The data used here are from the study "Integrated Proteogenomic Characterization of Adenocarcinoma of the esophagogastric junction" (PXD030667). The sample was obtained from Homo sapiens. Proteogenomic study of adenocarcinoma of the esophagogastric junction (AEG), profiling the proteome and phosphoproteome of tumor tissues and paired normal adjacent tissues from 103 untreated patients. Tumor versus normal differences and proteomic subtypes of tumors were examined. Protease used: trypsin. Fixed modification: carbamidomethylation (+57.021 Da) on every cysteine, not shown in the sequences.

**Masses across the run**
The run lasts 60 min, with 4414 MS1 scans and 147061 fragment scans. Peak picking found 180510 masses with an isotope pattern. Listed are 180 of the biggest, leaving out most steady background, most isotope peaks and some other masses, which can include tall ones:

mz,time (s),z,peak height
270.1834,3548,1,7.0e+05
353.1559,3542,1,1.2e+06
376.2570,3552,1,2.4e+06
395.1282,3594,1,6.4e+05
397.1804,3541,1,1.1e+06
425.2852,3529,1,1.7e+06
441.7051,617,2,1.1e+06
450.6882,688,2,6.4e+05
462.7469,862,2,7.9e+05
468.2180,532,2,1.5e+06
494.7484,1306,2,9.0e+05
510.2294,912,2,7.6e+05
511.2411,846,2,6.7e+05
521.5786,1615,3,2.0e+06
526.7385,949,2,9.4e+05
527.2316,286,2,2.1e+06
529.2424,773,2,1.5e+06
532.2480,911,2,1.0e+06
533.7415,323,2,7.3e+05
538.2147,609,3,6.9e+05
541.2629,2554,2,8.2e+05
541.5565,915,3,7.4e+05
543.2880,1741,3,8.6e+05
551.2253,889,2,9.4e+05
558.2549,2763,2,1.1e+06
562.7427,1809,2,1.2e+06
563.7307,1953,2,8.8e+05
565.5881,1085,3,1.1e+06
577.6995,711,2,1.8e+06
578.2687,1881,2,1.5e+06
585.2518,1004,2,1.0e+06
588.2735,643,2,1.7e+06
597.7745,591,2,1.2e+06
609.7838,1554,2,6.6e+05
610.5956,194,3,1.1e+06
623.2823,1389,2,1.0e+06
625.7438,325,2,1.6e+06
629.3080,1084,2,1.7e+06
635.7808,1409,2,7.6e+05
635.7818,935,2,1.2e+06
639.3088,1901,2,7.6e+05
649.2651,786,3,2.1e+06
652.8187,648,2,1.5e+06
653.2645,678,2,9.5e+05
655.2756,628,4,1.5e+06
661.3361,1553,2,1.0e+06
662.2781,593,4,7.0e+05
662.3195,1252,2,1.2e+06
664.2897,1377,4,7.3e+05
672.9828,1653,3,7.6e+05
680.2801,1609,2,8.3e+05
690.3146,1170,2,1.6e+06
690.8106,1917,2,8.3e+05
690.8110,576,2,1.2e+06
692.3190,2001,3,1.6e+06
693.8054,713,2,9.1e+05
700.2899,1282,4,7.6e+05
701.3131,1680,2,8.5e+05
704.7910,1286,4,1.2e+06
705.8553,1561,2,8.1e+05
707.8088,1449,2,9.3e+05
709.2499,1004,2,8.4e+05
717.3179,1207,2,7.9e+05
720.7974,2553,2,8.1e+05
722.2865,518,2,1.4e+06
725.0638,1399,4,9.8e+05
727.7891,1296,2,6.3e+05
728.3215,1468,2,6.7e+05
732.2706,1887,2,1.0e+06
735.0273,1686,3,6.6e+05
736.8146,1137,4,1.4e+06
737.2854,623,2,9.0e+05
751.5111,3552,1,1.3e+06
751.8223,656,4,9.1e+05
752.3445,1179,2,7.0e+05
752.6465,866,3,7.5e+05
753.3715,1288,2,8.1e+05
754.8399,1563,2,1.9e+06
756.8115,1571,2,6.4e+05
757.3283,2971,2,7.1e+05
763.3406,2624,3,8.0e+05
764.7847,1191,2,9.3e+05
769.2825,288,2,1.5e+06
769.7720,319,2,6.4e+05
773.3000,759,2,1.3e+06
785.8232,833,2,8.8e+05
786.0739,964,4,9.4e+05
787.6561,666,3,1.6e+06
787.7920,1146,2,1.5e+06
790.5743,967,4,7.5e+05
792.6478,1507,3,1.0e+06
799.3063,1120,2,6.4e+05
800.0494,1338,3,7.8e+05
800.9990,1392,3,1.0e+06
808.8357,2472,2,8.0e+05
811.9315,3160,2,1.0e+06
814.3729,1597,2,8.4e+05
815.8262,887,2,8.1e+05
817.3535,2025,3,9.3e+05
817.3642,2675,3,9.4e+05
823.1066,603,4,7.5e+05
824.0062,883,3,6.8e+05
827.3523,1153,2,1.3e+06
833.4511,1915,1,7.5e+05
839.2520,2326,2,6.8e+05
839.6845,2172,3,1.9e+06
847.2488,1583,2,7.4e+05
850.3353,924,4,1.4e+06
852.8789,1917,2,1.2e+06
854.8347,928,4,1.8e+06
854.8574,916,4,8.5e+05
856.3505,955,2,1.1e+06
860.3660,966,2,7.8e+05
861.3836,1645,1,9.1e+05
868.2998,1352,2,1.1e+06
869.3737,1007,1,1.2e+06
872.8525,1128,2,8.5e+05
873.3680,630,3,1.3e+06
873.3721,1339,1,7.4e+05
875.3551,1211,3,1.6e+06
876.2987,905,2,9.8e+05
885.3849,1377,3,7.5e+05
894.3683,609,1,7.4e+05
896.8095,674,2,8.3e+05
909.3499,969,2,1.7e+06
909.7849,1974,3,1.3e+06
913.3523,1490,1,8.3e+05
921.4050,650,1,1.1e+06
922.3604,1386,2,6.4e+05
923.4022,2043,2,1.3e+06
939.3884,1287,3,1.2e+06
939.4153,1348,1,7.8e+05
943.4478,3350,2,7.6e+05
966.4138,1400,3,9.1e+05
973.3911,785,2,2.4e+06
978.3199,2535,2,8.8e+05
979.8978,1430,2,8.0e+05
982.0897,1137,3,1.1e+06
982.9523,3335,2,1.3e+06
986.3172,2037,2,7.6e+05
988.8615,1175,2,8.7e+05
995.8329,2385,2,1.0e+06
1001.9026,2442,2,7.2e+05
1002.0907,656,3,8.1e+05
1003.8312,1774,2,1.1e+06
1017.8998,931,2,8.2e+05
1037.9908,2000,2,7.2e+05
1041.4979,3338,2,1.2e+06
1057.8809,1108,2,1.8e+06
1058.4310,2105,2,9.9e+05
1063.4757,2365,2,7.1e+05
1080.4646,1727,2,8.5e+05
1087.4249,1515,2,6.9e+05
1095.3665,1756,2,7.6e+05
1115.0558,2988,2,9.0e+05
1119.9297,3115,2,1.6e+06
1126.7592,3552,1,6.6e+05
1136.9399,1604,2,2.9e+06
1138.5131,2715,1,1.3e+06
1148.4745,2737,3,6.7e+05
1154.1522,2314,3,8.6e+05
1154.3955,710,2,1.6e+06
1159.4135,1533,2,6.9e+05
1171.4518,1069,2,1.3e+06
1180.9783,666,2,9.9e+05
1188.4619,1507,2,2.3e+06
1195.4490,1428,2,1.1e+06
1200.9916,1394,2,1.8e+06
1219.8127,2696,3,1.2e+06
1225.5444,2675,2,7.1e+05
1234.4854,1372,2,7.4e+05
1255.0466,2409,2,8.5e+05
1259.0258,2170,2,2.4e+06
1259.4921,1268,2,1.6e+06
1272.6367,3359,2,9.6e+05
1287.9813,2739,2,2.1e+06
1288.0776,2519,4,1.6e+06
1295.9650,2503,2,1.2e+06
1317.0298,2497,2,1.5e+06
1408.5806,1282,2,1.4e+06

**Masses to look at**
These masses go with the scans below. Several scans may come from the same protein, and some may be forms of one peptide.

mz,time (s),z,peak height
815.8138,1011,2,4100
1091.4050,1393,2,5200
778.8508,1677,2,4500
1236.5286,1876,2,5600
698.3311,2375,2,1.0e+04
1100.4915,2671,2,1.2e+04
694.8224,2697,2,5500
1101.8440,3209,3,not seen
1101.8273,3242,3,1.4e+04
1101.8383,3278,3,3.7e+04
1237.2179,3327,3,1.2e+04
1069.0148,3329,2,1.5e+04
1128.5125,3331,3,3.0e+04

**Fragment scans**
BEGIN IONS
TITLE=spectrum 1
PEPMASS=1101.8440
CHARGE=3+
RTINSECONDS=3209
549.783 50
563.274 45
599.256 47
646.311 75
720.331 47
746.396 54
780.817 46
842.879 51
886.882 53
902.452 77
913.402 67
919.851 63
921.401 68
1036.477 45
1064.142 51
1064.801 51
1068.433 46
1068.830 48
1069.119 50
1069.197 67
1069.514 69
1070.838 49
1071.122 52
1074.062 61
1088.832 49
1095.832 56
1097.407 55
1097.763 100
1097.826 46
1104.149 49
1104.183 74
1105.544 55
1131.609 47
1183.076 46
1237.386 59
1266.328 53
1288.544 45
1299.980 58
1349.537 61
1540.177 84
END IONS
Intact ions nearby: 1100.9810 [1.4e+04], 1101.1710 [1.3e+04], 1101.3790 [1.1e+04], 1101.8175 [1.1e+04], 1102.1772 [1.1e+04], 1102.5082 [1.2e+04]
Putative peptide: LLGSSEDLSSDSESHLPEEPAPLS[+79.9663]PQQAFR (low, 60%)
Protein: Isoform 2 of TBC1 domain family member 1 (TBC1D1, Q86TI0-2) (or a close relative), if the peptide is right
Peak annotations:
y11++ 646.311
y6 746.396
b9 902.452
y7 913.402
y29+++ 1064.142
prec-H3PO4+++ 1069.197
prec-H2O+++ 1095.832

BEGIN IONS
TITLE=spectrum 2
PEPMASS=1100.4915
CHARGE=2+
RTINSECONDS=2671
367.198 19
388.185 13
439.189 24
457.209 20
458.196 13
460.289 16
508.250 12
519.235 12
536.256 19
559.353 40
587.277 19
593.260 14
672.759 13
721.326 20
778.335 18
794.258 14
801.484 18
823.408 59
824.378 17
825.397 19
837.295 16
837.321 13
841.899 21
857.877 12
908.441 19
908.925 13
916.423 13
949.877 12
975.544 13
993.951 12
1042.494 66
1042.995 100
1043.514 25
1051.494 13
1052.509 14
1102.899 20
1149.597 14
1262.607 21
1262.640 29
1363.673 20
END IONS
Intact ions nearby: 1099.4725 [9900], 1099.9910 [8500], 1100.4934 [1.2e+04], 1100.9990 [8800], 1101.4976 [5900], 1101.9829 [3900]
Putative peptide: SQATS[+79.9663]PGQTN[+0.9840]GDSSLEVLATR (fairly high, 90%)
Protein: PDZ and LIM domain protein 2 (PDLIM2, Q96JY6)
Peak annotations:
b4 388.185
b5-H3PO4 457.209
y4 460.289
y5 559.353
y7 801.484
y16++ 823.408
b8 837.321
y18-H3PO4++ 908.441
y9 975.544
prec-H3PO4++ 1051.494
y12 1262.607
y13 1363.673

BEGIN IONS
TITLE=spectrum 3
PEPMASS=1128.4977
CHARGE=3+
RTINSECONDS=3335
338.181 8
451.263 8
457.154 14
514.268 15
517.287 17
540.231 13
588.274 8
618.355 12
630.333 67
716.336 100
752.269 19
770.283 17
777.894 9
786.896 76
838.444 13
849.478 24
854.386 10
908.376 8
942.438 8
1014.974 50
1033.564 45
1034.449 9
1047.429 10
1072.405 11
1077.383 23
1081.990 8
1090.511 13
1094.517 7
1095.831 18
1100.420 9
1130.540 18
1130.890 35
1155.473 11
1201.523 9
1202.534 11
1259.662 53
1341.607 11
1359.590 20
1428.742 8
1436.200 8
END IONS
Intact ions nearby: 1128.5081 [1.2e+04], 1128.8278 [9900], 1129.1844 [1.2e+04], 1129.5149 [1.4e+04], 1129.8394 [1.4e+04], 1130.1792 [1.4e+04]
Putative peptide: LLGSS[+79.9663]EDLSSDSESHLPEEPAPLS[+79.9663]PQQAFR (very low, 15%); alternatively LLGS[+79.9663]SEDLSSDSESHLPEEPAPLS[+79.9663]PQQAFR (very low, 15%); alternatively SGRAGGGGAGGPGASGPAAPS[+79.9663]SPSSPSSARSVGSFMSR (very low, 15%); alternatively LLGSSEDLS[+79.9663]SDSESHLPEEPAPLS[+79.9663]PQQAFR (very low, 10%)
Protein: Isoform 2 of TBC1 domain family member 1 (TBC1D1, Q86TI0-2) (or a close relative), if the peptide is right
Peak annotations under the best match:
b21-H3PO4++ 1081.990
prec-H3PO4+++ 1095.831
y21++ 1201.523

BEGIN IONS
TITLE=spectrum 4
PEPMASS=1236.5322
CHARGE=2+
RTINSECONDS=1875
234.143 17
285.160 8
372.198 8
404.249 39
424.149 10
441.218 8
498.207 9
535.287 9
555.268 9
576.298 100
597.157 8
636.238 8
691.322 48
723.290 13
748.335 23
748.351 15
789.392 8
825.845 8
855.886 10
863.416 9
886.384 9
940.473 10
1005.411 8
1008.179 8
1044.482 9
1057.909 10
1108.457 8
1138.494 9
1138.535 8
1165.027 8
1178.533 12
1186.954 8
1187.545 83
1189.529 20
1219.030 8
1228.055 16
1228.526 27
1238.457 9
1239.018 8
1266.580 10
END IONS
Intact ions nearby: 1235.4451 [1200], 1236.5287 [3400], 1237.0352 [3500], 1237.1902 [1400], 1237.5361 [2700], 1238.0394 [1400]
Putative peptide: no confident match

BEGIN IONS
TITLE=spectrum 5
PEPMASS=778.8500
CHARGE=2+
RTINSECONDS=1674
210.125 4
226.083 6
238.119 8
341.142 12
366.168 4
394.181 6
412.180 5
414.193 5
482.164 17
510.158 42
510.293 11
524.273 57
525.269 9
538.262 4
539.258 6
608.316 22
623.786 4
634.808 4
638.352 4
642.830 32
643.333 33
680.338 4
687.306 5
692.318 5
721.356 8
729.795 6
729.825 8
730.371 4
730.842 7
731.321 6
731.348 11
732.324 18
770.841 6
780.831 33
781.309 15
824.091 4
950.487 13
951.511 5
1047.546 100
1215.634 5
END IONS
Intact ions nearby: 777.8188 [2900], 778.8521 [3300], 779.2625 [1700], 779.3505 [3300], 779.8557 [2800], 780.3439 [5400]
Putative peptide: SSS[+79.9663]PAPPSQQSLYK (fairly high, 95%)
Protein: Caspase recruitment domain-containing protein 14 (CARD14, Q9BXL6)
Peak annotations:
b4-H3PO4 341.142
b5-H3PO4 412.180
a5 482.164
b5 510.158
y4 510.293
y9++ 524.273
int PPSQQ 538.262
y11++ 608.316
y5 638.352
y12-H3PO4++ 642.830
y12-H3PO4++ M+1 643.333
y8 950.487
y9 1047.546
y11 1215.634

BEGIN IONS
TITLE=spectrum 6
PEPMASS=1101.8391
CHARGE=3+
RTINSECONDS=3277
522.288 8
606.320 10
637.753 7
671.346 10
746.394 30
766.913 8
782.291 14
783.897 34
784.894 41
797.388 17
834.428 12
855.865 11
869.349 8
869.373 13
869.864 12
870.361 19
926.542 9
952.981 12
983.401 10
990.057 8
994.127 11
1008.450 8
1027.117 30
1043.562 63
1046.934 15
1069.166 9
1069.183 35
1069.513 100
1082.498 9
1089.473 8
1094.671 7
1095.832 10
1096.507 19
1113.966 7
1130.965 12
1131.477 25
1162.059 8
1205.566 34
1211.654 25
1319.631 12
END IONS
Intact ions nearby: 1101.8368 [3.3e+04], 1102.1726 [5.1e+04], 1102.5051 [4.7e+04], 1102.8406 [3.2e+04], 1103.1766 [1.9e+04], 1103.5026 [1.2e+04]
Putative peptide: LLGSS[+79.9663]EDLSSDSESHLPEEPAPLSPQQAFR (very low, 20%); alternatively LLGS[+79.9663]SEDLSSDSESHLPEEPAPLSPQQAFR (very low, 20%); alternatively LLGSSEDLS[+79.9663]SDSESHLPEEPAPLSPQQAFR (very low, 5%); alternatively LLGSSEDLSS[+79.9663]DSESHLPEEPAPLSPQQAFR (very low, 5%)
Positional isomers that this scan does not fully resolve.
Protein: Isoform 2 of TBC1 domain family member 1 (TBC1D1, Q86TI0-2) (or a close relative), if the peptide is right
Peak annotations under the best match:
y9++ 522.288
y11++ 606.320
y6 746.394
b7 782.291
y14++ 783.897
b8-H3PO4 797.388
b16++ 869.373
y9 1043.562
b19++ 1046.934
prec-H3PO4+++ 1069.183
prec-H3PO4+++ M+1 1069.513
prec-H2O+++ 1095.832
b21++ 1130.965
y11 1211.654

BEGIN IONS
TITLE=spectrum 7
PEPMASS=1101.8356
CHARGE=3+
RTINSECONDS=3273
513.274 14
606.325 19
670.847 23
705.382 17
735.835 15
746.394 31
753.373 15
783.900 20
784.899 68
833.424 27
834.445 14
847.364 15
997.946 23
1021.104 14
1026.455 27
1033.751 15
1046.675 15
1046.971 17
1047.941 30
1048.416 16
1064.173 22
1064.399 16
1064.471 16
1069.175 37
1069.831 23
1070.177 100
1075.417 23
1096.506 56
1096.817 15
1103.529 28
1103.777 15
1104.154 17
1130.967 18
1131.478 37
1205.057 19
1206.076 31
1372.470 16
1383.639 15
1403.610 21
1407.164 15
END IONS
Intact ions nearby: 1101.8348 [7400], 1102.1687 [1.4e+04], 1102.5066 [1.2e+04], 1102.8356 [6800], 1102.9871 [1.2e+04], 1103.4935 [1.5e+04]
Putative peptide: LLGSS[+79.9663]EDLSSDSESHLPEEPAPLSPQQAFR (low, 40%); alternatively LLGS[+79.9663]SEDLSSDSESHLPEEPAPLSPQQAFR (low, 40%)
Positional isomers that this scan does not fully resolve.
Protein: Isoform 2 of TBC1 domain family member 1 (TBC1D1, Q86TI0-2) (or a close relative), if the peptide is right
Peak annotations under the best match:
y9-H2O++ 513.274
y11++ 606.325
y12++ 670.847
y6 746.394
y14++ 783.900
y7 833.424
b19-H3PO4++ 997.946
prec-H3PO4+++ 1069.175
b21++ 1130.967
b21++ M+1 1131.478
y22++ 1205.057
y25++ 1383.639
b27-H3PO4++ 1407.164

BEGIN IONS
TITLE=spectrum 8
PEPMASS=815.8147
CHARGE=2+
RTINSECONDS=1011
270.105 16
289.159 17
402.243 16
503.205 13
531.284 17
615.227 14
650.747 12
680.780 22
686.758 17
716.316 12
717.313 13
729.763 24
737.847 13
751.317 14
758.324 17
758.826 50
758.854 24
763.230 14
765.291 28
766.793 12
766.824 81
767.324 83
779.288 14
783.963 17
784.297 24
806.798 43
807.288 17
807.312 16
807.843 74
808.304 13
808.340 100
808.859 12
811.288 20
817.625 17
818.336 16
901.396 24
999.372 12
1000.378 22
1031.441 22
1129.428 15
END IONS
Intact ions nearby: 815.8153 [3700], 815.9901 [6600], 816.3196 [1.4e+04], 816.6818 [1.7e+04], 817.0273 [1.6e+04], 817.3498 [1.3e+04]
Putative peptide: TASDQES[+79.9663]GDEELNR (high, 99%)
Protein: Caspase recruitment domain-containing protein 14 (CARD14, Q9BXL6)
Peak annotations:
y2 289.159
y3 402.243
b5 503.205
y4 531.284
b6-NH3 615.227
y12-H3PO4++ 680.780
y12++ 729.763
y6-NH3 758.324
y13++ 765.291
prec-H3PO4++ 766.824
prec-H3PO4++ M+1 767.324
prec-H2O++ 806.798
prec-NH3++ 807.288
y8-H3PO4 901.396
y8 999.372

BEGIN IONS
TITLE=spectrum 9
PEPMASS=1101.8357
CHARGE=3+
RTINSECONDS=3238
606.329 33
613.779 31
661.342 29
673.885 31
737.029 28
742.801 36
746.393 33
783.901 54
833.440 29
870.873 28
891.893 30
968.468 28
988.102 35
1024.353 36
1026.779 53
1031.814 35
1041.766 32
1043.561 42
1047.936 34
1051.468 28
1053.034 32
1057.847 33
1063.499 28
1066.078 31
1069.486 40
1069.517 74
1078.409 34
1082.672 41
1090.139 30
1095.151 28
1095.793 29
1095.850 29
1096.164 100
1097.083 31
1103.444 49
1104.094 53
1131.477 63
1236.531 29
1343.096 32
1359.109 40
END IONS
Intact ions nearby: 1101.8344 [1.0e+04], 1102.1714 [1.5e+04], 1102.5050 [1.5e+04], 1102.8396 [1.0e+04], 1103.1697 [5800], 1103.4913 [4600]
Putative peptide: LLGSSEDLS[+79.9663]SDSESHLPEEPAPLSPQQAFR (very low, 15%); alternatively LLGSSEDLSS[+79.9663]DSESHLPEEPAPLSPQQAFR (very low, 15%); alternatively LLGSSEDLSSDSES[+79.9663]HLPEEPAPLSPQQAFR (very low, 10%); alternatively LLGSSEDLSSDS[+79.9663]ESHLPEEPAPLSPQQAFR (very low, 10%)
Positional isomers that this scan does not fully resolve.
Protein: Isoform 2 of TBC1 domain family member 1 (TBC1D1, Q86TI0-2) (or a close relative), if the peptide is right
Peak annotations under the best match:
y11++ 606.329
y6 746.393
y14++ 783.901
y9 1043.561
prec-NH3+++ 1096.164
y22-NH3++ 1236.531
y24++ 1359.109

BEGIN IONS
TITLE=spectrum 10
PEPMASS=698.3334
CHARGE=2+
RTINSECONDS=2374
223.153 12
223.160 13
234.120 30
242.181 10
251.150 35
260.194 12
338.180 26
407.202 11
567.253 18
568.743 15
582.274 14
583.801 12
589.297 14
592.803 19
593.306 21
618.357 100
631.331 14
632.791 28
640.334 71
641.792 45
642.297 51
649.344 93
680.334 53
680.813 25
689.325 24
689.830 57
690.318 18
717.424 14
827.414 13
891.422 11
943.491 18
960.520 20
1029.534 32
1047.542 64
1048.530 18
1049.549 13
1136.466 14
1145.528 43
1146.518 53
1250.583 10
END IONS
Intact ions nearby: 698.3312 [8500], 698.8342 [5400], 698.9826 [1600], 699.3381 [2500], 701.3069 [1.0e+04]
Putative peptide: LHSS[+79.9663]SSVPNFLK (low, 40%); alternatively LHSSSS[+79.9663]VPNFLK (very low, 35%); alternatively LHSSS[+79.9663]SVPNFLK (very low, 25%)
Positional isomers that this scan does not fully resolve.
Protein: Isoform 2 of TBC1 domain family member 1 (TBC1D1, Q86TI0-2)
Peak annotations under the best match:
a2 223.153
b2 251.150
y2 260.194
b3 338.180
b4-H3PO4 407.202
b10++ 568.743
y11-H3PO4++ 592.803
y11-H3PO4++ M+1 593.306
y5 618.357
y11-H2O++ 632.791
y11++ 641.792
y11++ M+1 642.297
prec-H3PO4++ 649.344
b7-H3PO4 680.334
prec-H2O++ 689.325
prec-NH3++ 689.830
y6 717.424
b9-H3PO4 891.422
y9-H3PO4 960.520
y10-H3PO4 1047.542
b10 1136.466
y10 1145.528

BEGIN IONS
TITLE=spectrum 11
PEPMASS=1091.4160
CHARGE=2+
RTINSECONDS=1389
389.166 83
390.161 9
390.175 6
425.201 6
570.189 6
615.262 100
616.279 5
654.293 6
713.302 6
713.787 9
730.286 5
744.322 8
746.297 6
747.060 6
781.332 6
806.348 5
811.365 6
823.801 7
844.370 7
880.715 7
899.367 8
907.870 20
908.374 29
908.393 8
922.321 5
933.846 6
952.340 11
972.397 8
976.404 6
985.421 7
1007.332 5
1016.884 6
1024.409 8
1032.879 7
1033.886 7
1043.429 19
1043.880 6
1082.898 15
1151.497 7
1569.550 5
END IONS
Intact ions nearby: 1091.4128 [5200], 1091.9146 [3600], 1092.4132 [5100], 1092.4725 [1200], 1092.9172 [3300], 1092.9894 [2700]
Putative peptide: S[+79.9663]AEPSDREPECTQPEPTGD (fairly high, 90%)
Protein: Isoform 2 of TBC1 domain family member 1 (TBC1D1, Q86TI0-2) (or a close relative)
Peak annotations:
y4 389.166
int PEPT 425.201
y6 615.262
y8 844.370
y16-NH3++ 899.367
y16++ 907.870
y16++ M+1 908.374
b8 952.340
y17++ 972.397
prec-NH3++ 1082.898

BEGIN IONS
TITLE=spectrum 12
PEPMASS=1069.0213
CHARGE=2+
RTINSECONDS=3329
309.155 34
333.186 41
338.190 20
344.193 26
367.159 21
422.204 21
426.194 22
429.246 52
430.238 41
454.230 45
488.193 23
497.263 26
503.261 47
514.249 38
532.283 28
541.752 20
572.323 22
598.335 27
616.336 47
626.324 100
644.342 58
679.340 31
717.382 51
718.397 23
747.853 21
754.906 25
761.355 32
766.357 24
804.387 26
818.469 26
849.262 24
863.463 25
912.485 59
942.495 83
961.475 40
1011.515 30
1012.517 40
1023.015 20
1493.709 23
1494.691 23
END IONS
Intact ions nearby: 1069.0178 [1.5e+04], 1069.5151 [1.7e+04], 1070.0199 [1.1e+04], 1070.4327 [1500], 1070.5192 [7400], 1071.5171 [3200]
Putative peptide: GGTPAFLPSSLS[+79.9663]PQSSLPASR (medium, 80%)
Protein: PDZ and LIM domain protein 2 (PDLIM2, Q96JY6), if the peptide is right
Peak annotations:
y3 333.186
int PAFL 429.246
y4 430.238
b7-H2O 626.324
b7 644.342
y7 717.382
y15-H3PO4++ 754.906
y18-H3PO4++ 912.485
y9 942.495
y18++ 961.475
y10-H3PO4 1011.515
y14 1493.709

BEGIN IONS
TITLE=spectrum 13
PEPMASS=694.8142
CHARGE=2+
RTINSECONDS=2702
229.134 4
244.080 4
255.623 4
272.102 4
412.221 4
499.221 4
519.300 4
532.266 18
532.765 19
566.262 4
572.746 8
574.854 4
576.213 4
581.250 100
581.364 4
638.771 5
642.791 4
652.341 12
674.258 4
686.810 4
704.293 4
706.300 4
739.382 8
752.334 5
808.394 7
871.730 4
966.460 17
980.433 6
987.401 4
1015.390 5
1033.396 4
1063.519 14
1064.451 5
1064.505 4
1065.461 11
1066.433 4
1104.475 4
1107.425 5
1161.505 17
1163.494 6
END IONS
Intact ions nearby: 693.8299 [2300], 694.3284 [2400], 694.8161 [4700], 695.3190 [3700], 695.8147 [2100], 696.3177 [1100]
Putative peptide: LNPSAS[+79.9663]SPNFFK (fairly high, 85%); alternatively LNPSASS[+79.9663]PNFFK (very low, 10%)
Positional isomers that this scan does not fully resolve.
Protein: Isoform 2 of TBC1 domain family member 1 (TBC1D1, Q86TI0-2)
Peak annotations under the best match:
b4 412.221
y10-H3PO4++ 532.266
y10-H3PO4++ M+1 532.765
y10-NH3++ 572.746
y10++ 581.250
y5 652.341
y6 739.382
y7-H3PO4 808.394
y10-H3PO4 1063.519
y9 1064.451
y10 1161.505

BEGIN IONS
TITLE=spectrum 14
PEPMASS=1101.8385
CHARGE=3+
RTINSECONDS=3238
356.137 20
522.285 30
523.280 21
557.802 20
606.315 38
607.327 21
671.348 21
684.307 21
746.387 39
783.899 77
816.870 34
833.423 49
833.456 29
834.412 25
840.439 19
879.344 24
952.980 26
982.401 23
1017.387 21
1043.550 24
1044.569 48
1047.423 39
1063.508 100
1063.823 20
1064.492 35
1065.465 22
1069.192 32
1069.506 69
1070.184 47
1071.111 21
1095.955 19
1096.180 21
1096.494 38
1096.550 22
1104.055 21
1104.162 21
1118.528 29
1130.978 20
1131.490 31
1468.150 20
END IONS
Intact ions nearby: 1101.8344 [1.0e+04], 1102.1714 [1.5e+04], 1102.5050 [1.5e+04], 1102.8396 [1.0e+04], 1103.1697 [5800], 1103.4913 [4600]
Putative peptide: LLGSS[+79.9663]EDLSSDSESHLPEEPAPLSPQQAFR (very low, 20%); alternatively LLGS[+79.9663]SEDLSSDSESHLPEEPAPLSPQQAFR (very low, 20%); alternatively LLGSSEDLSS[+79.9663]DSESHLPEEPAPLSPQQAFR (very low, 15%); alternatively LLGSSEDLS[+79.9663]SDSESHLPEEPAPLSPQQAFR (very low, 10%)
Positional isomers that this scan does not fully resolve.
Protein: Isoform 2 of TBC1 domain family member 1 (TBC1D1, Q86TI0-2) (or a close relative), if the peptide is right
Peak annotations under the best match:
y9++ 522.285
y10++ 557.802
y6 746.387
y14++ 783.899
y7 833.423
y15++ 840.439
b9 982.401
y9 1043.550
prec-H3PO4+++ 1069.192
b21++ 1130.978

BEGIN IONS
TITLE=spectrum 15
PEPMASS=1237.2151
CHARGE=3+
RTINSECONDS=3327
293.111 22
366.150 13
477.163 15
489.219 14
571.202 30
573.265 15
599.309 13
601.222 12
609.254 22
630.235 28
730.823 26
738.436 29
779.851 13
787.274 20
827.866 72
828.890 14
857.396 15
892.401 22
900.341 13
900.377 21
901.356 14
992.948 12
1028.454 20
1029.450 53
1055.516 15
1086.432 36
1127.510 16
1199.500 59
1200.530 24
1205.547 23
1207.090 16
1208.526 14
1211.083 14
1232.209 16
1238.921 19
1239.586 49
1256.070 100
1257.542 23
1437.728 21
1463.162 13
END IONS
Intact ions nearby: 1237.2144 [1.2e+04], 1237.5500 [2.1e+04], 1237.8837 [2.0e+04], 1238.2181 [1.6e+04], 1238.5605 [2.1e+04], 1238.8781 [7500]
Putative peptide: YEDYSELGELPPRS[+79.9663]PLEPVCEDGPFGPPPEEK (fairly high, 90%)
Protein: Isoform 2 of TBC1 domain family member 1 (TBC1D1, Q86TI0-2) (or a close relative)
Peak annotations:
b2 293.111
b4 571.202
y5 599.309
b6 787.274
y15++ 827.866
y16++ 892.401
b7 900.377
b17++ 1028.454
b9 1086.432
b10 1199.500
y22-H3PO4++ 1207.090
y22++ 1256.070

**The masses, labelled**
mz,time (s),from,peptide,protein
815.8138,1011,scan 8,TASDQES[+79.9663]GDEELNR,CARD14
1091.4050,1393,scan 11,S[+79.9663]AEPSDREPECTQPEPTGD,TBC1D1 (or a close relative)
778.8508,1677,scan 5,SSS[+79.9663]PAPPSQQSLYK,CARD14
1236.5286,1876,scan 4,unknown,-
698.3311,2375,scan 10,LHSS[+79.9663]SSVPNFLK (site uncertain),TBC1D1
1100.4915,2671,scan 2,SQATS[+79.9663]PGQTN[+0.9840]GDSSLEVLATR,PDLIM2
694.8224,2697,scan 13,LNPSAS[+79.9663]SPNFFK (site uncertain),TBC1D1
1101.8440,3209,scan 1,LLGSSEDLSSDSESHLPEEPAPLS[+79.9663]PQQAFR (uncertain),"TBC1D1 (or a close relative), if the peptide is right"
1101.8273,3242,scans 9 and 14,LLGSS[+79.9663]EDLSSDSESHLPEEPAPLSPQQAFR (only a guess),"TBC1D1 (or a close relative), if the peptide is right"
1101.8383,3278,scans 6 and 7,LLGSS[+79.9663]EDLSSDSESHLPEEPAPLSPQQAFR (only a guess),"TBC1D1 (or a close relative), if the peptide is right"
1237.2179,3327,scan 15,YEDYSELGELPPRS[+79.9663]PLEPVCEDGPFGPPPEEK,TBC1D1 (or a close relative)
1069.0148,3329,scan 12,GGTPAFLPSSLS[+79.9663]PQSSLPASR (uncertain),"PDLIM2, if the peptide is right"
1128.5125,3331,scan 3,LLGSS[+79.9663]EDLSSDSESHLPEEPAPLS[+79.9663]PQQAFR (only a guess),"TBC1D1 (or a close relative), if the peptide is right"

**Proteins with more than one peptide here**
- Scans 5 and 8: 2 peptides of Caspase recruitment domain-containing protein 14 (CARD14, Q9BXL6). These scans cover residues 253-266 and 473-486 of its 1004 residues.
- Scans 10, 11, 13 and 15: 4 peptides of Isoform 2 of TBC1 domain family member 1 (TBC1D1, Q86TI0-2). These scans cover residues 662-673, 702-713, 776-807 and 1141-1159 of its 1159 residues. 2 of the peptides could also come from a close relative. Scans 1, 3, 6, 7, 9 and 14 may belong here too.